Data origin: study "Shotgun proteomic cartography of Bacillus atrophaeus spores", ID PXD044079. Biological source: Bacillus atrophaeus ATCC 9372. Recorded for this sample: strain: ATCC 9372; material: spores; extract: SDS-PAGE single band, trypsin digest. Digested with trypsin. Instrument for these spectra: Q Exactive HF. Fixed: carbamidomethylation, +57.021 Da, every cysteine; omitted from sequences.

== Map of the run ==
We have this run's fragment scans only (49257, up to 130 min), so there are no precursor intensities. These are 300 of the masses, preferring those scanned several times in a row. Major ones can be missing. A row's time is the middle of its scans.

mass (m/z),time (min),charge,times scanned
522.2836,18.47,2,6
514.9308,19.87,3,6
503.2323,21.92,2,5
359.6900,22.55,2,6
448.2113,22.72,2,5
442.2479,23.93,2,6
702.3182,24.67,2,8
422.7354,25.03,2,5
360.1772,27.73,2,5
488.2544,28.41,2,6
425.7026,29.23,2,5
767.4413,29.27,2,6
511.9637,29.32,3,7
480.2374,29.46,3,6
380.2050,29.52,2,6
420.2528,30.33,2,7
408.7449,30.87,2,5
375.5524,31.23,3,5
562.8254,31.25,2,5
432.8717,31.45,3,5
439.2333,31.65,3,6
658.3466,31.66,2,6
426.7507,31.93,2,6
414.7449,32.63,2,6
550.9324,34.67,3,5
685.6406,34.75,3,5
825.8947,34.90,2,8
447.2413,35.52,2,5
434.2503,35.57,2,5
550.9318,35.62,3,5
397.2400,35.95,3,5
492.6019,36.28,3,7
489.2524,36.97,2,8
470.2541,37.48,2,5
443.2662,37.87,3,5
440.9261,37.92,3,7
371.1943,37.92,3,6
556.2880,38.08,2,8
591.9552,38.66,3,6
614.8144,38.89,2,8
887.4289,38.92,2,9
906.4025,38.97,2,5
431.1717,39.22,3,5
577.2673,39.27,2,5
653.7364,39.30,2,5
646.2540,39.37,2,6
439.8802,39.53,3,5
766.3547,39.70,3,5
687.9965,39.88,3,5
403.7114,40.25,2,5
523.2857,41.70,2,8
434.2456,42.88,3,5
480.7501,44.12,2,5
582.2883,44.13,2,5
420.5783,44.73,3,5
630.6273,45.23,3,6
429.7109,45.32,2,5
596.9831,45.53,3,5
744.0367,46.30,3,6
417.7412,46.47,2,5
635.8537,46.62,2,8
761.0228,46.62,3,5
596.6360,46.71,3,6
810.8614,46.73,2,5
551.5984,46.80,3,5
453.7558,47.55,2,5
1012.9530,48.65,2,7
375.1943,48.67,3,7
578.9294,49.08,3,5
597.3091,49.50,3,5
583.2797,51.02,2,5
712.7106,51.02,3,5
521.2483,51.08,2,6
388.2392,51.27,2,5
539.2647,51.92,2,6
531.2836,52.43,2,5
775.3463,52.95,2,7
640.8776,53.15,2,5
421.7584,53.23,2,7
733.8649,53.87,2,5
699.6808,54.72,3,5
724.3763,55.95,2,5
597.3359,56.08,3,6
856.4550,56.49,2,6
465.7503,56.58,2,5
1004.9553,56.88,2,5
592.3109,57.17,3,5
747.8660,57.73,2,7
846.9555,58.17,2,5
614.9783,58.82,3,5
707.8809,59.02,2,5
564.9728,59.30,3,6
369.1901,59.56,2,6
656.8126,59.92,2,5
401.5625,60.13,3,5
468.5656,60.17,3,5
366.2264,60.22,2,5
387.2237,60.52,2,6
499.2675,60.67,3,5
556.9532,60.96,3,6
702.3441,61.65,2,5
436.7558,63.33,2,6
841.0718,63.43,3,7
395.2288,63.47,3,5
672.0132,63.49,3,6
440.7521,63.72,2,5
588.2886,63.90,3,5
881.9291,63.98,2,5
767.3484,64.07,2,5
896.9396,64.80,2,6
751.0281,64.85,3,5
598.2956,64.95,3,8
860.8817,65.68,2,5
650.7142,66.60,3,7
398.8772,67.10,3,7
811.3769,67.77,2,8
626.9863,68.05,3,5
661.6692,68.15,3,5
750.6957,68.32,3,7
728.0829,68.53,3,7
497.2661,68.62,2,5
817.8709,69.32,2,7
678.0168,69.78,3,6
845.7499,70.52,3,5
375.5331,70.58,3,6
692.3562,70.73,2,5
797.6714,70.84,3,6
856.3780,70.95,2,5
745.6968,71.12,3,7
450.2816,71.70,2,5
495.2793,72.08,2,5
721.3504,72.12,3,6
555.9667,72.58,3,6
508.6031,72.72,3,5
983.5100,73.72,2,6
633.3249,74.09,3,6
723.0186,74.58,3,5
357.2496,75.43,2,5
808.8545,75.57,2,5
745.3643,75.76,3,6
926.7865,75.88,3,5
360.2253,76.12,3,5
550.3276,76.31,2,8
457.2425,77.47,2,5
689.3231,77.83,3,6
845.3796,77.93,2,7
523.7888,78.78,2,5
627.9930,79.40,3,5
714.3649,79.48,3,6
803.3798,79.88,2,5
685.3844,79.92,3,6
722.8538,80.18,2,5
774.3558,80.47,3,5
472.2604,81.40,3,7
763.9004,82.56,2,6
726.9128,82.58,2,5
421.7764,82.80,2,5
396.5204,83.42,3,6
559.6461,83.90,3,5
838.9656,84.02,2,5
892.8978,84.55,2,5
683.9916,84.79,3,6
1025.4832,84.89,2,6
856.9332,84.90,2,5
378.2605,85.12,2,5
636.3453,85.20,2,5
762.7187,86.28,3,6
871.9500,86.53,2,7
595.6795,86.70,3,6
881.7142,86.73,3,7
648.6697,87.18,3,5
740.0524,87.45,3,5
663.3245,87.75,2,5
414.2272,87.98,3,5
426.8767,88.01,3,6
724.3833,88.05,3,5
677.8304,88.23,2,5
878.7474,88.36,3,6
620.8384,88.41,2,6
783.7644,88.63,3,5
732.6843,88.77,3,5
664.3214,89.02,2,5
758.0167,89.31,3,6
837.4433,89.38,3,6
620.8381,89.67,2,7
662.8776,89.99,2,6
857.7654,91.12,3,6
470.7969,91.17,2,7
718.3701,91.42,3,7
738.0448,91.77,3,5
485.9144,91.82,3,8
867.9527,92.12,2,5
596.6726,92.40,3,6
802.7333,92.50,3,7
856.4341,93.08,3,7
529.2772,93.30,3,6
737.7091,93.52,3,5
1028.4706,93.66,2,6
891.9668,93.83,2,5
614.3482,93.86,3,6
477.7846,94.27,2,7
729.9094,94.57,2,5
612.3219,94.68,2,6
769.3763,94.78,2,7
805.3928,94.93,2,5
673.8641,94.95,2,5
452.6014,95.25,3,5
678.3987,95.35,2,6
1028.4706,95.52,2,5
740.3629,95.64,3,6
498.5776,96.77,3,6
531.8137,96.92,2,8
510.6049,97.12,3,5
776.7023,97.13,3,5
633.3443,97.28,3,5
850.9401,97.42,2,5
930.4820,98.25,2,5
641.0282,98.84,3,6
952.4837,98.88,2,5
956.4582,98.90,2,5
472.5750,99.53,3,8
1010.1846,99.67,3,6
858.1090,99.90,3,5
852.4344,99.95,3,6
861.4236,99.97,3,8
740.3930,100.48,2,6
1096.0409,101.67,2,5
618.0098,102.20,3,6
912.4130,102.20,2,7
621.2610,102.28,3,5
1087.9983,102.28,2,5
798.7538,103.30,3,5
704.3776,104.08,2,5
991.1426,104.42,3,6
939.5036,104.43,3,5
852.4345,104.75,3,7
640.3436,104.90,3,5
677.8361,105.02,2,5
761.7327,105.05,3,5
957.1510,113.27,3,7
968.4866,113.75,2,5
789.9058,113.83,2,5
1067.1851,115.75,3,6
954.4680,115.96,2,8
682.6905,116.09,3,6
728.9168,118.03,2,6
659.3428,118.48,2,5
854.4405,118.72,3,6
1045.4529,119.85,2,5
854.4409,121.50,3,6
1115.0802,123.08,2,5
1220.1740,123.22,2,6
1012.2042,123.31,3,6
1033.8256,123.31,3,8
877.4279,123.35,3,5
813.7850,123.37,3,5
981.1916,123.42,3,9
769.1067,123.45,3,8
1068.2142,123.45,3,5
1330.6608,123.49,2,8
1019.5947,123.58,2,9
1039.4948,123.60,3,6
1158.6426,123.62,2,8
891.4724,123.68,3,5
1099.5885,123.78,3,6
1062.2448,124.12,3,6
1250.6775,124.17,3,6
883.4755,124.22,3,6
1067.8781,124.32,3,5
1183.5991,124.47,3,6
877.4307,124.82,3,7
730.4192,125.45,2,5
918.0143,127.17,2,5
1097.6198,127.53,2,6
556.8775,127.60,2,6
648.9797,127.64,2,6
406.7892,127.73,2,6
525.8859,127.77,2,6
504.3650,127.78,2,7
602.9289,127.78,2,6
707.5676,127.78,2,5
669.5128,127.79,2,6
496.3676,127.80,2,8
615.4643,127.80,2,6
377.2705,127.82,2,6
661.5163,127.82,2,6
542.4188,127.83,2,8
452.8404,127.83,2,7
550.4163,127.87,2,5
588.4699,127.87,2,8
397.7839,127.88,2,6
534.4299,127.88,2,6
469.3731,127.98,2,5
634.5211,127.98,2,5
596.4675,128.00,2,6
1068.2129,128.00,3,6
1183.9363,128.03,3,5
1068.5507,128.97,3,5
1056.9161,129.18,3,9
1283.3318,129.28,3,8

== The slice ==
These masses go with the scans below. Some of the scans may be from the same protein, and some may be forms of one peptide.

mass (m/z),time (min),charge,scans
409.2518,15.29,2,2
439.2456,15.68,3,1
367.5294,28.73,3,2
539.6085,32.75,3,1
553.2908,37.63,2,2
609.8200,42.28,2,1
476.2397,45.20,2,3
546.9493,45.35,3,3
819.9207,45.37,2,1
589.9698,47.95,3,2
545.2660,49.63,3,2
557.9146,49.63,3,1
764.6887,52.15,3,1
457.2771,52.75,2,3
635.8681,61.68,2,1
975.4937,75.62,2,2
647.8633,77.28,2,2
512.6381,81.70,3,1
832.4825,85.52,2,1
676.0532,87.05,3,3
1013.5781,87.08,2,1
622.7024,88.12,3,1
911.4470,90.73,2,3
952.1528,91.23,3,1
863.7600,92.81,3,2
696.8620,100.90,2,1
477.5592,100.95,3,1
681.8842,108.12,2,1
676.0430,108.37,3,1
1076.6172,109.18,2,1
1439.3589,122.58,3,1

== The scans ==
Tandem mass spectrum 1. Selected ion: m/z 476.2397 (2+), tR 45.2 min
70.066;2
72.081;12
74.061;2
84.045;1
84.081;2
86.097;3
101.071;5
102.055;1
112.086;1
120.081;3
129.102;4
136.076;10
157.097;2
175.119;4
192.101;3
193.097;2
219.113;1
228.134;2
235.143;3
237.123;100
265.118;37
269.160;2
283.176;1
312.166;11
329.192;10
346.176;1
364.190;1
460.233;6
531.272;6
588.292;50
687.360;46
Best candidate: TYVGAMPGR (confidence 99%)
Marked peaks:
mz,ion
175.12,y1
329.19,y3
460.23,y4
531.27,y5
588.29,y6
687.36,y7
265.12,b2
364.19,b3
312.17,y3-NH3
346.18,b3-H2O
74.06,a1
237.12,a2
129.10,VG-CO internal
157.10,VG internal
228.13,VGA internal
70.07,imm. P
72.08,imm. V
112.09,imm. R-NH3
136.08,imm. Y

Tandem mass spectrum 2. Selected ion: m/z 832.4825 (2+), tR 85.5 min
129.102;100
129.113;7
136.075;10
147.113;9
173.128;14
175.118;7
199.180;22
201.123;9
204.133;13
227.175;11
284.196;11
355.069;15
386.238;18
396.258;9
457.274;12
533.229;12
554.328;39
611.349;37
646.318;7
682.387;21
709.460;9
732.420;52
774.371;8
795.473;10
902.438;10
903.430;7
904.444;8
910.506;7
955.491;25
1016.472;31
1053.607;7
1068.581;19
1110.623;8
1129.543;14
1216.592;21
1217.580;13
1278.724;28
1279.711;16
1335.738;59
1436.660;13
Best candidate: SLKGPILCLAGPPGVGK (confidence 99%)
Marked peaks:
mz,ion
147.11,y1
204.13,y2
457.27,y5
554.33,y6
611.35,y7
682.39,y8
795.47,y9
955.49,y10
1068.58,y11
1278.72,y13
1335.74,y14
732.42,y15^2
201.12,b2
386.24,b4
709.46,b7
1053.61,b10
1110.62,b11
129.10,y1-H2O
173.13,a2
396.26,LKGP internal
Further peaks fit a co-eluting peptide: LLGYSINQQIENDR [z=2] - y1 175.12, b2 227.18, b3 284.20, y4 533.23, y6 774.37, y8 1016.47, y10 1216.59

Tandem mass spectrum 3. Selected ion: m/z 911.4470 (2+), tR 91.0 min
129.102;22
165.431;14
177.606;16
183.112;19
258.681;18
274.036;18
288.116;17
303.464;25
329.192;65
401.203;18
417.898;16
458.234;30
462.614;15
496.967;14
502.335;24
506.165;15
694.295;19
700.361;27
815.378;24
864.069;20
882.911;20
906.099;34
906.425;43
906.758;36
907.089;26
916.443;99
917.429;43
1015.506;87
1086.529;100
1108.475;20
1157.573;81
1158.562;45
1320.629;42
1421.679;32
Best candidate: ISAETYAAVTDIEEPGR (confidence 99%)
Marked peaks:
mz,ion
329.19,y3
458.23,y4
700.36,y6
815.38,y7
916.44,y8
1015.51,y9
1086.53,y10
1157.57,y11
1320.63,y12
1421.68,y13
401.20,b4
183.11,b2-H2O
288.12,SAE internal

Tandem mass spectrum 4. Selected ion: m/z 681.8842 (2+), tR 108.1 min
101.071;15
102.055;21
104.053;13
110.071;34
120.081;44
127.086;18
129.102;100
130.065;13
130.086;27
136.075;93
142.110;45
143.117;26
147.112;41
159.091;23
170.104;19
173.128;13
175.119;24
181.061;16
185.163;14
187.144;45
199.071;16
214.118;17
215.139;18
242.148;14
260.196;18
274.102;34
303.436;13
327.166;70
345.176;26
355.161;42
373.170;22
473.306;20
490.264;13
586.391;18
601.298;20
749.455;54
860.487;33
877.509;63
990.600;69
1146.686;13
Best candidate: ESGVIQYLNVIK (confidence 99%)
Marked peaks:
mz,ion
147.11,y1
260.20,y2
473.31,y4
586.39,y5
749.46,y6
877.51,y7
990.60,y8
1146.69,y10
274.10,b3
373.17,b4
129.10,y1-H2O
130.09,y1-NH3
860.49,y7-NH3
199.07,b2-H2O
355.16,b4-H2O
102.06,a1
345.18,a4
214.12,NV internal
242.15,IQ internal
490.26,YLNV internal
101.07,imm. Q
136.08,imm. Y

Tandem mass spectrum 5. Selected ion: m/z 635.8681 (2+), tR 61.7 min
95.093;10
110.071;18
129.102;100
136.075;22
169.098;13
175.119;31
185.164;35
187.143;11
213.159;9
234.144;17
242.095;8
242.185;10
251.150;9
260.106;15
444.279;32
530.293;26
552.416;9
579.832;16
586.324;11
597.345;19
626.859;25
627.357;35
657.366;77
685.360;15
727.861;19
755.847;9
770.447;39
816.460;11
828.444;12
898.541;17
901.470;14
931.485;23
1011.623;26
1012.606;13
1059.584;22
Best candidate: QMLKLPNGTIR (confidence 99%)
Marked peaks:
mz,ion
175.12,y1
657.37,y6
770.45,y7
898.54,y8
1011.62,y9
260.11,b2
242.10,b2-H2O
597.35,b5-NH3
626.86,parent-H2O^2
627.36,parent-NH3^2

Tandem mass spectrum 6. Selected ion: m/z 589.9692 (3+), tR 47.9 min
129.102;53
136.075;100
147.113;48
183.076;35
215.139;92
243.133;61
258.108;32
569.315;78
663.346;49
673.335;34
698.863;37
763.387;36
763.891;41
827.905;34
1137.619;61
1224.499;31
Best candidate: IEEAGMPDHVKETALK (confidence 90%)
Marked peaks:
mz,ion
147.11,y1
1137.62,y10
569.32,y10^2
663.35,y12^2
698.86,y13^2
763.39,y14^2
827.91,y15^2
243.13,b2
129.10,y1-H2O
215.14,a2
258.11,EAG internal
763.89,y14^2 M+1

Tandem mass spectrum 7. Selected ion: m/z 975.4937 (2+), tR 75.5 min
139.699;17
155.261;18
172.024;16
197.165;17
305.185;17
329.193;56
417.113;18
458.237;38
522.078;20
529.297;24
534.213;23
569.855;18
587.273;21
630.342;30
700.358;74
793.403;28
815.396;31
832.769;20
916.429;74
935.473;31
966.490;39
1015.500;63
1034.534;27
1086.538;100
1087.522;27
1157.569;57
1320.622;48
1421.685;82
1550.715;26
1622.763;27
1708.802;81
Compared with scan 3, this peptide measures about 128.09 Da heavier. Recurring here: scan 3's y6, y7, y8, y9, y10, y11, y12 and y13. Shifted by that mass: that scan's b4 to 529.30 (b5 here).
Best candidate: KISAETYAAVTDIEEPGR (confidence 99%)
Marked peaks:
mz,ion
329.19,y3
458.24,y4
587.27,y5
700.36,y6
815.40,y7
916.43,y8
1015.50,y9
1086.54,y10
1157.57,y11
1320.62,y12
1421.69,y13
1550.72,y14
1708.80,y16
529.30,b5
630.34,b6
793.40,b7
935.47,b9
1034.53,b10
966.49,parent-H2O^2

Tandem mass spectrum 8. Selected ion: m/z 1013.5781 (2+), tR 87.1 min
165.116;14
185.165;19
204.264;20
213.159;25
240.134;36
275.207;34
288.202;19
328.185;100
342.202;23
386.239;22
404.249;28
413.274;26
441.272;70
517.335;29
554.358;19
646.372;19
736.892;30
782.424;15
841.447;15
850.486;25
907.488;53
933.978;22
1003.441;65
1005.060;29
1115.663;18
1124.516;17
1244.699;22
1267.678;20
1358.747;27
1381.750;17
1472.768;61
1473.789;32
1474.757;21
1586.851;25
Best candidate: VIDLINNEKEVLEIEKK (confidence 99%)
Marked peaks:
mz,ion
275.21,y2
404.25,y3
517.34,y4
646.37,y5
1115.66,y9
1244.70,y10
1358.75,y11
1472.77,y12
736.89,y12^2
907.49,y15^2
213.16,b2
328.19,b3
441.27,b4
554.36,b5
1267.68,b11
386.24,y3-H2O
185.17,a2
413.27,a4
1005.06,parent-NH3^2
342.20,IDL internal

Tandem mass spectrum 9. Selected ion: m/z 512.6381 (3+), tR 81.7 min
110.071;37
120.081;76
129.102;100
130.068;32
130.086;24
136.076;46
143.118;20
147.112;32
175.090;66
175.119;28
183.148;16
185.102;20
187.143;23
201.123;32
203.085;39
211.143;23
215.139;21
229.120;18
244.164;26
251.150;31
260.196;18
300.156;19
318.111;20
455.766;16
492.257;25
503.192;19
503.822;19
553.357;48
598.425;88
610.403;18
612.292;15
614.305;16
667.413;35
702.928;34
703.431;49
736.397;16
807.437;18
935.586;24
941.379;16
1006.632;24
Best candidate: MADIVASHLPLKLK (confidence 99%)
Marked peaks:
mz,ion
147.11,y1
260.20,y2
598.43,y5
1006.63,y9
503.82,y9^2
553.36,y10^2
667.41,y12^2
702.93,y13^2
203.09,b2
318.11,b3
129.10,y1-H2O
130.09,y1-NH3
175.09,a2
183.15,LP-CO internal
201.12,DI-CO internal
211.14,LP internal
229.12,DI internal
251.15,HL internal
300.16,ADI internal
110.07,imm. H
703.43,y13^2 M+1

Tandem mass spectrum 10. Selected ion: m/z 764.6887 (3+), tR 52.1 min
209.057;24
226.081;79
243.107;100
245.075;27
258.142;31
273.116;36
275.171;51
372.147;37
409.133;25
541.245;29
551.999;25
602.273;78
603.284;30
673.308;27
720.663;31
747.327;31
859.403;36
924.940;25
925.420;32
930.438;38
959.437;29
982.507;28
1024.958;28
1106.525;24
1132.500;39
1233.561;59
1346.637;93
Best candidate: unassigned

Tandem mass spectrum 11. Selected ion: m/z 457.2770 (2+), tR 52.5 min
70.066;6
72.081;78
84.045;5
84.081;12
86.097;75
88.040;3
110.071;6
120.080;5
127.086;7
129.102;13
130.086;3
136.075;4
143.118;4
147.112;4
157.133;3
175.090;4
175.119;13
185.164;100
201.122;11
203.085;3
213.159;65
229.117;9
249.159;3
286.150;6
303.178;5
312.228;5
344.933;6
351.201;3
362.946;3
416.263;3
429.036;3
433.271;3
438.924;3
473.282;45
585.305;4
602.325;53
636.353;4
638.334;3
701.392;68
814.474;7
Best candidate: VLVEGIQR (confidence 99%)
Marked peaks:
mz,ion
175.12,y1
303.18,y2
416.26,y3
473.28,y4
602.33,y5
701.39,y6
351.20,y6^2
814.47,y7
213.16,b2
312.23,b3
286.15,y2-NH3
585.31,y5-NH3
185.16,a2
201.12,VE-CO internal
229.12,VE internal
72.08,imm. V
84.05,imm. E-H2O
86.10,imm. L/I

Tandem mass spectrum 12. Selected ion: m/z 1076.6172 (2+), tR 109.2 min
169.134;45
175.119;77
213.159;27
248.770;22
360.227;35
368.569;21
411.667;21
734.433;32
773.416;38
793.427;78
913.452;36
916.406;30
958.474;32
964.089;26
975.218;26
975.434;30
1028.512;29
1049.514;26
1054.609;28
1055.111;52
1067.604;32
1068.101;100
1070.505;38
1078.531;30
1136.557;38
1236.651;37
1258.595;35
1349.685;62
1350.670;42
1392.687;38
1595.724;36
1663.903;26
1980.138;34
Best candidate: VLFIATANNLATIPGPLRDR (confidence 60%)
Marked peaks:
mz,ion
175.12,y1
213.16,b2
360.23,b3
793.43,y7-NH3
1067.60,parent-H2O^2
1068.10,parent-NH3^2

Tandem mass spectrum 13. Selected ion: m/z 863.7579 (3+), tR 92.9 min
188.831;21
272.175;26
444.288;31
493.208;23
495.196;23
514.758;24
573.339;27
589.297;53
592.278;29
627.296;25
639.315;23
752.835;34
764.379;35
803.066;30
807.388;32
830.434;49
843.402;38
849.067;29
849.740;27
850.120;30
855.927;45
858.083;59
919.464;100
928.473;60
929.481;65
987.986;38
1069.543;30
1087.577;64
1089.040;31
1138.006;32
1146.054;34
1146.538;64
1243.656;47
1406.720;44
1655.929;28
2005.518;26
Best candidate: none found

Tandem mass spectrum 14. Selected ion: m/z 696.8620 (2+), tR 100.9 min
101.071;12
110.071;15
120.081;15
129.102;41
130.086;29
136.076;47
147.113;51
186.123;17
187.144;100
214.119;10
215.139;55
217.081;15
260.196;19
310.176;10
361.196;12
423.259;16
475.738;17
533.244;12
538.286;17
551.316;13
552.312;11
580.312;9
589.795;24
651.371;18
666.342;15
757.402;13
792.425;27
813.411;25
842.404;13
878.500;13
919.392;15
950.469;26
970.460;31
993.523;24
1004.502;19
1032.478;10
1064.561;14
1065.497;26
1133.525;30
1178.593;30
Best candidate: TLLDHFDQYIK (confidence 99%)
Marked peaks:
mz,ion
147.11,y1
260.20,y2
423.26,y3
551.32,y4
666.34,y5
813.41,y6
950.47,y7
475.74,y7^2
1065.50,y8
1178.59,y9
589.80,y9^2
215.14,b2
580.31,b5
842.40,b7
970.46,b8
1133.53,b9
129.10,y1-H2O
130.09,y1-NH3
187.14,a2
552.31,a5
101.07,imm. Q
110.07,imm. H
120.08,imm. F
136.08,imm. Y
Further peaks fit a co-eluting peptide: TDNADNLLDLYK [z=2] - b2 217.08, y2 310.18, y4 538.29, y5 651.37, y7 878.50, y8 993.52, y9 1064.56

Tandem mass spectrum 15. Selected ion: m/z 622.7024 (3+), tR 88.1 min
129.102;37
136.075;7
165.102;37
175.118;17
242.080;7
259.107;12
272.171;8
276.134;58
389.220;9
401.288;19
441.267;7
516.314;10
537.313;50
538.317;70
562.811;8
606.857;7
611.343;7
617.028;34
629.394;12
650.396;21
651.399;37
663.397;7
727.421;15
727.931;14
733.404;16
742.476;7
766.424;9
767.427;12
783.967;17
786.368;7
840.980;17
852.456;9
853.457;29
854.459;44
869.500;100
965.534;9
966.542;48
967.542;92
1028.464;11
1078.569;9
Best candidate: KGNLQIRDQAILDIIR (confidence 99%)
Marked peaks:
mz,ion
175.12,y1
401.29,y3
516.31,y4
629.39,y5
742.48,y6
606.86,y10^2
663.40,y11^2
727.42,y12^2
783.97,y13^2
840.98,y14^2
869.50,y15^2
562.81,b10^2
733.40,b13^2
272.17,a3
617.03,parent-NH3^3

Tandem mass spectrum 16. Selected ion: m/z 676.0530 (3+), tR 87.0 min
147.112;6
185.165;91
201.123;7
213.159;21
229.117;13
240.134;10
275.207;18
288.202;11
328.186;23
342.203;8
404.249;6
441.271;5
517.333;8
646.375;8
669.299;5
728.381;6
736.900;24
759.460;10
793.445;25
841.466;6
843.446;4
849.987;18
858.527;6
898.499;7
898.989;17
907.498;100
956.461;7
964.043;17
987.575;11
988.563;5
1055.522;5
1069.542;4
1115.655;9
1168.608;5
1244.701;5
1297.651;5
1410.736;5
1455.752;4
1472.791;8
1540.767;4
Same neutral mass as scan 8, in a different charge state and at about the same time. The peaks in common include that scan's y3, y4, y5, y9, y10, y12, y12^2 and y15^2.
Best candidate: VIDLINNEKEVLEIEKK (confidence 99%)
Marked peaks:
mz,ion
147.11,y1
275.21,y2
404.25,y3
517.33,y4
646.38,y5
759.46,y6
858.53,y7
987.58,y8
1115.66,y9
1244.70,y10
1472.79,y12
736.90,y12^2
793.45,y13^2
849.99,y14^2
907.50,y15^2
964.04,y16^2
213.16,b2
328.19,b3
441.27,b4
1168.61,b10
728.38,y12-NH3^2
841.47,y14-NH3^2
898.50,y15-H2O^2
898.99,y15-NH3^2
185.17,a2
201.12,ID-CO internal
229.12,ID internal
342.20,IDL internal

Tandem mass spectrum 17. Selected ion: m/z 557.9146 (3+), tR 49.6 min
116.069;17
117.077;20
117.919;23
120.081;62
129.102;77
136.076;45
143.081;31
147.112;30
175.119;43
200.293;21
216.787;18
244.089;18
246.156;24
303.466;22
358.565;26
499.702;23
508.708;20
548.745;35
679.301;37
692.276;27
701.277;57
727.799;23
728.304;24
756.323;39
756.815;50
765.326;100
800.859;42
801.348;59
Best candidate: AAGDLLDEEHHGLEK, carrying a calcium ion in place of two protons (+37.947 Da) at an undetermined site (confidence 40%)
Marked peaks:
mz,ion
147.11,y1
508.71,y8^2
679.30,y11^2
765.33,y13^2
143.08,b2
129.10,y1-H2O
499.70,y8-H2O^2
728.30,y12-NH3^2
756.32,y13-H2O^2
756.82,y13-NH3^2

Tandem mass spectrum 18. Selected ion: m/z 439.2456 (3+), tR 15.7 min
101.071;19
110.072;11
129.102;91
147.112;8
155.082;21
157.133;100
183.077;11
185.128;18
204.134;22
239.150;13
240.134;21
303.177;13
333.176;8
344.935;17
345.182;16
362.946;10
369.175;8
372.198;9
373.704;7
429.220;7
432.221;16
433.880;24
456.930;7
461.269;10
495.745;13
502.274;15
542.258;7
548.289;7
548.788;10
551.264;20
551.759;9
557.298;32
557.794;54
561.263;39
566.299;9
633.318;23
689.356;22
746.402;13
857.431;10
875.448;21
Best candidate: AIQKELGDKEGK (confidence 99%)
Marked peaks:
mz,ion
147.11,y1
204.13,y2
333.18,y3
461.27,y4
633.32,y6
746.40,y7
373.70,y7^2
875.45,y8
502.27,y9^2
566.30,y10^2
185.13,b2
129.10,y1-H2O
857.43,y8-H2O
429.22,y8-H2O^2
557.30,y10-H2O^2
557.79,y10-NH3^2
548.29,b10-NH3^2
157.13,a2
101.07,imm. Q
Further peaks fit a co-eluting peptide: QAQDSVKEEAGR [z=3] - y3 303.18, y4 432.22, y5 561.26, y6 689.36

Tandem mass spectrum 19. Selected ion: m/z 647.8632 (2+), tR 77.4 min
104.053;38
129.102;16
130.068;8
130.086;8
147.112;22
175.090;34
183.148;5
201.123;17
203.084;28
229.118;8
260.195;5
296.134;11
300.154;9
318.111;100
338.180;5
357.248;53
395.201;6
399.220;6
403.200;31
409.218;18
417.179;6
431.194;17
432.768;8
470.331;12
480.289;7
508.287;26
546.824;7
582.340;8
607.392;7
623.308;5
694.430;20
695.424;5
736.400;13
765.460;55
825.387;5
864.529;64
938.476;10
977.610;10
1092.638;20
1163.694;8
Relative to scan 9, the neutral mass is about 241.18 Da lighter. Recurring here: that scan's b2, b3, y1 and y2. Shifted by that mass, divided by the ion's charge: scan 9's y5 to 357.25 (y3 here), y9 to 765.46 (y7 here), y10^2 to 432.77 (y8^2 here), y12^2 to 546.82 (y10^2 here), y13^2 to 582.34 (y11^2 here).
Best candidate: MADIVASHLPLK (confidence 99%)
Marked peaks:
mz,ion
147.11,y1
260.20,y2
357.25,y3
470.33,y4
607.39,y5
694.43,y6
765.46,y7
864.53,y8
432.77,y8^2
977.61,y9
1092.64,y10
546.82,y10^2
582.34,y11^2
203.08,b2
318.11,b3
431.19,b4
825.39,b8
938.48,b9
129.10,y1-H2O
130.09,y1-NH3
175.09,a2
403.20,a4
201.12,DI-CO internal
229.12,DI internal
296.13,ASH internal
300.15,ADI internal
338.18,SHL internal
395.20,VASH internal
399.22,ADIV internal
409.22,ASHL internal
104.05,imm. M

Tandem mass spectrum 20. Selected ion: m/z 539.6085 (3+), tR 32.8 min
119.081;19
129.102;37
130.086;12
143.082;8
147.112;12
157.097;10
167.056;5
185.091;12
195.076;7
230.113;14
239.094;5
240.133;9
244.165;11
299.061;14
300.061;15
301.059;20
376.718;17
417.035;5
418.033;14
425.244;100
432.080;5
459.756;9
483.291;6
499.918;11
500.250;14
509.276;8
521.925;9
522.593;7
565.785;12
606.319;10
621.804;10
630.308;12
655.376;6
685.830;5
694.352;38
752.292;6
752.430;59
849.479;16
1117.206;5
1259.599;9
Best candidate: TQKEYYLREQMK (confidence 90%)
Marked peaks:
mz,ion
147.11,y1
565.79,y8^2
1259.60,y9
630.31,y9^2
694.35,y10^2
230.11,b2
129.10,y1-H2O
130.09,y1-NH3
Further peaks fit a co-eluting peptide: AASPPATPAAPK [z=2] - b2 143.08, y2 244.17, y5 483.29, y7 655.38, y8 752.43, y9 849.48

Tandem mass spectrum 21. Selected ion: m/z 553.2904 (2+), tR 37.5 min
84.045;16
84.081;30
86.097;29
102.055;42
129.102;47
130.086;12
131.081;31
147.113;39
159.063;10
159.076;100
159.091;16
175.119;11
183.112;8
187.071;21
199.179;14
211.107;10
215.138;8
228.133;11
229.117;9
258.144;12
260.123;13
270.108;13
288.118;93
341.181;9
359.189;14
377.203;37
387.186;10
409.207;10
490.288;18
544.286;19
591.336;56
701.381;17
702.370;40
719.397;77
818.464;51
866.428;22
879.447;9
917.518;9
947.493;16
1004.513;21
Best candidate: TGEVQTLTEK (confidence 99%)
Marked peaks:
mz,ion
147.11,y1
377.20,y3
490.29,y4
591.34,y5
719.40,y6
818.46,y7
947.49,y8
1004.51,y9
159.08,b2
288.12,b3
387.19,b4
129.10,y1-H2O
130.09,y1-NH3
258.14,y2-H2O
359.19,y3-H2O
701.38,y6-H2O
702.37,y6-NH3
270.11,b3-H2O
131.08,a2
260.12,a3
544.29,parent-H2O^2
187.07,GE internal
211.11,EV-H2O internal
215.14,TL internal
228.13,VQ internal
229.12,EV internal
84.05,imm. E-H2O
84.08,imm. K-NH3
86.10,imm. L/I
102.06,imm. E

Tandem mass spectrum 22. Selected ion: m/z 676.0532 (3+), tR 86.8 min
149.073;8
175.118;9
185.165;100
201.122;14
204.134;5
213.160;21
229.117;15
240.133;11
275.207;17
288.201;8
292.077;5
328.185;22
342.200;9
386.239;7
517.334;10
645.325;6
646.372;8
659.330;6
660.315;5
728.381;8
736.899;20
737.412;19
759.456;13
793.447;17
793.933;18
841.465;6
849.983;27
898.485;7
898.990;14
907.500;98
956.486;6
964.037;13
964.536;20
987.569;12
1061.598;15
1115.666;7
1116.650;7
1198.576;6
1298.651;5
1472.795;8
The same precursor as scan 16 and at about the same time. Recurring here: scan 16's y8, y9, y12, y12^2, y13^2, y14^2, y15^2 and y16^2.
Best candidate: VIDLINNEKEVLEIEKK (confidence 99%)
Marked peaks:
mz,ion
275.21,y2
517.33,y4
646.37,y5
759.46,y6
987.57,y8
1115.67,y9
1472.80,y12
736.90,y12^2
793.45,y13^2
849.98,y14^2
907.50,y15^2
964.04,y16^2
213.16,b2
328.19,b3
386.24,y3-H2O
728.38,y12-NH3^2
841.47,y14-NH3^2
898.49,y15-H2O^2
898.99,y15-NH3^2
185.17,a2
201.12,ID-CO internal
229.12,ID internal
342.20,IDL internal
964.54,y16^2 M+1

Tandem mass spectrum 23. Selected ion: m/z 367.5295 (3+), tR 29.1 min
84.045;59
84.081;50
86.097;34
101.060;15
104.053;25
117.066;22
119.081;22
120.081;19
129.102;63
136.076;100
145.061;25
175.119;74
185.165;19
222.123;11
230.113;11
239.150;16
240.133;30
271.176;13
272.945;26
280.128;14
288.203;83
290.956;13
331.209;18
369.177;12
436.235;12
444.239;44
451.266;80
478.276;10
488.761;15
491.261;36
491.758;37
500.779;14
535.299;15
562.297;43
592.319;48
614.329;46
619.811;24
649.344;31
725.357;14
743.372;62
Relative to scan 20, this peptide measures about 516.24 Da lighter. Recurring here: scan 20's b2. Shifted by that mass, divided by the ion's charge: that scan's y9 to 743.37 (y5 here), y10^2 to 436.24 (y6^2 here).
Best candidate: TQKEYYLR (confidence 99%)
Marked peaks:
mz,ion
175.12,y1
288.20,y2
451.27,y3
614.33,y4
743.37,y5
436.24,y6^2
230.11,b2
271.18,y2-NH3
725.36,y5-H2O
491.26,y7-H2O^2
491.76,y7-NH3^2
84.05,imm. E-H2O
84.08,imm. K-NH3
86.10,imm. L/I
136.08,imm. Y

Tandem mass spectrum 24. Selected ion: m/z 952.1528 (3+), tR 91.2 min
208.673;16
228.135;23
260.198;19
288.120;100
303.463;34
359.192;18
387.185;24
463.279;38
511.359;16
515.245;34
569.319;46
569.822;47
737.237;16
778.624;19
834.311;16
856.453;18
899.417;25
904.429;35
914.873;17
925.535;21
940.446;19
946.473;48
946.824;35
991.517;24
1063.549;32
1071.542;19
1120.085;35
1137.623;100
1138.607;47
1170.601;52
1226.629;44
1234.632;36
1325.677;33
Best candidate: TGEVQTLTEKIEEAGMPDHVKETALK (confidence 90%)
Marked peaks:
mz,ion
260.20,y2
925.54,y8
463.28,y8^2
1137.62,y10
569.32,y10^2
1325.68,y12
1063.55,y19^2
1120.09,y20^2
1170.60,y21^2
1234.63,y22^2
856.45,y23^3
288.12,b3
387.19,b4
515.25,b5
899.42,b17-NH3^2
359.19,a4
946.47,parent-NH3^3
228.14,VQ internal
569.82,y10^2 M+1

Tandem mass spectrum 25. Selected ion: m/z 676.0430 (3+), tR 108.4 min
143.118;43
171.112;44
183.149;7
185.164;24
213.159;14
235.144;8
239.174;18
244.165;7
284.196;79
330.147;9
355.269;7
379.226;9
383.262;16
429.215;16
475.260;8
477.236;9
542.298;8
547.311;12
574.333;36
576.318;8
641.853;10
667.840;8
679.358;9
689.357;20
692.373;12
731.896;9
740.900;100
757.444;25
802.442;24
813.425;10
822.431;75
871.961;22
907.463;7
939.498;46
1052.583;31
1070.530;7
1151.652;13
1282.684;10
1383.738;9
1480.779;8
Best candidate: GLLVYPTMVLHLDVGRDK (confidence 99%)
Marked peaks:
mz,ion
475.26,y4
574.33,y5
689.36,y6
802.44,y7
939.50,y8
1052.58,y9
1151.65,y10
1282.68,y11
641.85,y11^2
1383.74,y12
692.37,y12^2
1480.78,y13
740.90,y13^2
822.43,y14^2
871.96,y15^2
171.11,b2
284.20,b3
383.26,b4
731.90,y13-H2O^2
813.43,y14-H2O^2
143.12,a2
355.27,a4
185.16,LV-CO internal
213.16,LV internal
330.15,PTM internal
429.22,PTMV internal
542.30,PTMVL internal
679.36,PTMVLH internal

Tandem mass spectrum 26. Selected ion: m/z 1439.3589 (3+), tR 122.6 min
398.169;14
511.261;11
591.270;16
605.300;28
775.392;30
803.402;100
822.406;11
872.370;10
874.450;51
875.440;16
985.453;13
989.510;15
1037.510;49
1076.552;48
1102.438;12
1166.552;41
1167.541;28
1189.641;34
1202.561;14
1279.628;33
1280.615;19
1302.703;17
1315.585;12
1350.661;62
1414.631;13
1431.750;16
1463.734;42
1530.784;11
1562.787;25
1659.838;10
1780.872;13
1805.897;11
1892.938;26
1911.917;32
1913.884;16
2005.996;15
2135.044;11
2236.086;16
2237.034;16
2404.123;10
Best candidate: not identified

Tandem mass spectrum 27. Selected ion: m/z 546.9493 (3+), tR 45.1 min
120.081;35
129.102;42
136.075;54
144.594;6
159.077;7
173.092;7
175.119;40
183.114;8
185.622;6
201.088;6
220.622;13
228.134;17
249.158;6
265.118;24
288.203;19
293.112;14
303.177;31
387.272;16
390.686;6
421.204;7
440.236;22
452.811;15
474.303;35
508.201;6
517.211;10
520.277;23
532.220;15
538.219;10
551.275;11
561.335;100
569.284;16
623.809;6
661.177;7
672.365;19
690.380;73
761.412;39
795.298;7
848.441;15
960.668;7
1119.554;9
Best candidate: YEKVPSSSAESSVIR (confidence 99%)
Marked peaks:
mz,ion
175.12,y1
288.20,y2
387.27,y3
474.30,y4
561.34,y5
690.38,y6
761.41,y7
848.44,y8
1119.55,y11
293.11,b2
421.20,b3
520.28,b4
672.37,y6-H2O
551.28,y11-H2O^2
265.12,a2
159.08,SA internal
173.09,AE-CO internal
201.09,AE internal
136.08,imm. Y

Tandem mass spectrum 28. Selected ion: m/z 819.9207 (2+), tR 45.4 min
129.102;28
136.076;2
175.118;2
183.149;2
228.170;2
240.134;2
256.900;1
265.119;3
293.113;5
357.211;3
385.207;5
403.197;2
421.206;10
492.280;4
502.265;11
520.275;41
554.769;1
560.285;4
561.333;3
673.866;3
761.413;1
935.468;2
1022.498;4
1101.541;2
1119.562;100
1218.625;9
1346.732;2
The same neutral mass as scan 27, at another charge and at about the same time. Recurring here: that scan's b2, b3, b4, y1, y5, y7 and y11.
Best candidate: YEKVPSSSAESSVIR (confidence 99%)
Marked peaks:
mz,ion
175.12,y1
561.33,y5
761.41,y7
935.47,y9
1022.50,y10
1119.56,y11
560.29,y11^2
1218.63,y12
1346.73,y13
673.87,y13^2
293.11,b2
421.21,b3
520.28,b4
1101.54,y11-H2O
403.20,b3-H2O
502.27,b4-H2O
265.12,a2
492.28,a4
228.17,KV internal
357.21,EKV internal
136.08,imm. Y

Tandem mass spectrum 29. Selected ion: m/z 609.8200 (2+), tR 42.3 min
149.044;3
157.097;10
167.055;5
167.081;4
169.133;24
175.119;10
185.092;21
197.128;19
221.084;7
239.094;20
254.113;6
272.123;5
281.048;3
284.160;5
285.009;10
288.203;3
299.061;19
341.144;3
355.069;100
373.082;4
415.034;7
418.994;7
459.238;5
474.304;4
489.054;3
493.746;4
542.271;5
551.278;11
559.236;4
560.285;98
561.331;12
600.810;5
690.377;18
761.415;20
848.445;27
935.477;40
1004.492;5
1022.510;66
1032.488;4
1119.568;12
Compared with scan 27, this peptide measures about 420.20 Da lighter. Shared peaks include scan 27's y1, y2, y4, y5, y6, y7, y8 and y11.
Best candidate: VPSSSAESSVIR (confidence 99%)
Marked peaks:
mz,ion
175.12,y1
288.20,y2
474.30,y4
561.33,y5
690.38,y6
761.42,y7
848.45,y8
935.48,y9
1022.51,y10
1119.57,y11
560.29,y11^2
197.13,b2
284.16,b3
459.24,y9-H2O^2
1004.49,y10-H2O
551.28,y11-H2O^2
169.13,a2
600.81,parent-H2O^2
157.10,PS-CO internal
167.08,PS-H2O internal
185.09,PS internal
254.11,PSS-H2O internal
272.12,PSS internal
559.24,PSSSAE internal

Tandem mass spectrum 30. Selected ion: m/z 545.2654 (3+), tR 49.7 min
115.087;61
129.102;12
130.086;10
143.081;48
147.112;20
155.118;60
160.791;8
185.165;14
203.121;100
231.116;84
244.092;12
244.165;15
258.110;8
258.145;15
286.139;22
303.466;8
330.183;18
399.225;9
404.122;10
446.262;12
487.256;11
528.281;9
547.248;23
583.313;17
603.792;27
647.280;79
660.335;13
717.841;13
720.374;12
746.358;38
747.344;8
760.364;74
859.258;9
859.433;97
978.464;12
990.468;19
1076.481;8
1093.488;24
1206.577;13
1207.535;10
Best candidate: AAGDLLDEEHHGLEK (confidence 99%)
Marked peaks:
mz,ion
147.11,y1
446.26,y4
583.31,y5
720.37,y6
978.46,y8
1093.49,y9
547.25,y9^2
1206.58,y10
603.79,y10^2
660.34,y11^2
717.84,y12^2
746.36,y13^2
143.08,b2
129.10,y1-H2O
130.09,y1-NH3
258.15,y2-H2O
1076.48,y9-NH3
115.09,a2
244.09,AGD internal
286.14,GDL internal
399.23,GDLL internal

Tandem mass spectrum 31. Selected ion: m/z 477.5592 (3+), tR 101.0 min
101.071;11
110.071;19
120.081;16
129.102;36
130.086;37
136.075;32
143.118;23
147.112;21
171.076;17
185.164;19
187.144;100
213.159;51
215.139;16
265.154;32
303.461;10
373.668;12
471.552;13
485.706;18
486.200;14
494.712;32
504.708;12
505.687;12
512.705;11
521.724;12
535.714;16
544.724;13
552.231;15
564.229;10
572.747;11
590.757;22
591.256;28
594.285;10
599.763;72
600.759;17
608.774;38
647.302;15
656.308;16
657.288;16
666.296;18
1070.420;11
Compared with scan 14, the neutral mass is about 37.95 Da heavier. Shared peaks include that scan's b2 and y1. Moved by the same mass, divided by the ion's charge: scan 14's y7^2 to 494.71, y9^2 to 608.77.
Best candidate: TLLDHFDQYIK and a calcium ion in place of two protons (+37.947 Da), position not fixed by the fragments (confidence 90%)
Marked peaks:
mz,ion
147.11,y1
494.71,y7^2
552.23,y8^2
608.77,y9^2
215.14,b2
504.71,b8^2
129.10,y1-H2O
130.09,y1-NH3
485.71,y7-H2O^2
486.20,y7-NH3^2
599.76,y9-H2O^2
656.31,y10-H2O^2
187.14,a2
471.55,parent-H2O^3
101.07,imm. Q
110.07,imm. H
120.08,imm. F
136.08,imm. Y

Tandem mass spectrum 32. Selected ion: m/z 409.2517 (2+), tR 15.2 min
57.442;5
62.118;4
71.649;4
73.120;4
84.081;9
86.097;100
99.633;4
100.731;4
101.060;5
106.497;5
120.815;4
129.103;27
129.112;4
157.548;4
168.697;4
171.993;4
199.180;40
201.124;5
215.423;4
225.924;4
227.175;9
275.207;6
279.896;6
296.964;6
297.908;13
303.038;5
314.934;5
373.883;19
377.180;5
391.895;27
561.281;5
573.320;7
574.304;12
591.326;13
Best candidate: IIQGMKK (confidence 75%)
Marked peaks:
mz,ion
275.21,y2
591.33,y5
227.18,b2
129.10,y1-H2O
574.30,y5-NH3
199.18,a2
84.08,imm. K-NH3
86.10,imm. L/I

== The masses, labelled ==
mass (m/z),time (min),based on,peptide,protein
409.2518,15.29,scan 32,IIQGMKK (uncertain),"lon, if the peptide is right"
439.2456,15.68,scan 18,AIQKELGDKEGK,lon
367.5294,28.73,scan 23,TQKEYYLR,lon
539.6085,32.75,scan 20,TQKEYYLREQMK,lon
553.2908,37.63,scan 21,TGEVQTLTEK,lon
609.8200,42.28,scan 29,VPSSSAESSVIR,lon
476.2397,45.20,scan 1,TYVGAMPGR,lon
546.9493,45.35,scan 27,YEKVPSSSAESSVIR,lon
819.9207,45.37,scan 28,YEKVPSSSAESSVIR,lon
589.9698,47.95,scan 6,IEEAGMPDHVKETALK,lon
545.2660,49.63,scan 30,AAGDLLDEEHHGLEK,lon
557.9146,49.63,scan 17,"AAGDLLDEEHHGLEK, carrying a calcium ion in place of two protons (+37.947 Da) at an undetermined site (only a guess)","lon, if the peptide is right"
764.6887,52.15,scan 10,unknown,-
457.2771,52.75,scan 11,VLVEGIQR,lon
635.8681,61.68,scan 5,QMLKLPNGTIR,lon
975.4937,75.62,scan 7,KISAETYAAVTDIEEPGR,lon
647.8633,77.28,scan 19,MADIVASHLPLK,lon
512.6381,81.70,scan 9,MADIVASHLPLKLK,lon
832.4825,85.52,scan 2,SLKGPILCLAGPPGVGK,lon
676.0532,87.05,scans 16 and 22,VIDLINNEKEVLEIEKK,lon
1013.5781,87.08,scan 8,VIDLINNEKEVLEIEKK,lon
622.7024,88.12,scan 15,KGNLQIRDQAILDIIR,lon
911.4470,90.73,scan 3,ISAETYAAVTDIEEPGR,lon
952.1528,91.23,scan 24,TGEVQTLTEKIEEAGMPDHVKETALK,lon
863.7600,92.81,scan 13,unknown,-
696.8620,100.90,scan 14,TLLDHFDQYIK,lon
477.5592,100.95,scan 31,TLLDHFDQYIK + a calcium ion in place of two protons (+37.947 Da) (site open),lon
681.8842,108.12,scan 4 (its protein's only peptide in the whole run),ESGVIQYLNVIK,Isoprenyl-trasferase (A0ABN3ZFN2) (rests on one peptide)
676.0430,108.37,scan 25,GLLVYPTMVLHLDVGRDK,lon
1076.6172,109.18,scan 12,VLFIATANNLATIPGPLRDR (uncertain),"lon, if the peptide is right"
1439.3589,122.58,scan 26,unknown,-

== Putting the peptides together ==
- Scans 1, 2, 3, 5, 6, 7, 8, 9, 11, 14, 15, 16, 18, 19, 20, 21, 22, 23, 24, 25, 27, 28, 29, 30 and 31: 21 peptides of Lon protease (lon, A0ABM5LZH6). These scans cover residues 16-33, 77-95, 131-141, 145-176, 194-210, 222-271, 276-290, 313-327, 344-360, 395-403 and 517-532 of its 774 residues. Scans 12, 17 and 32 may belong here too.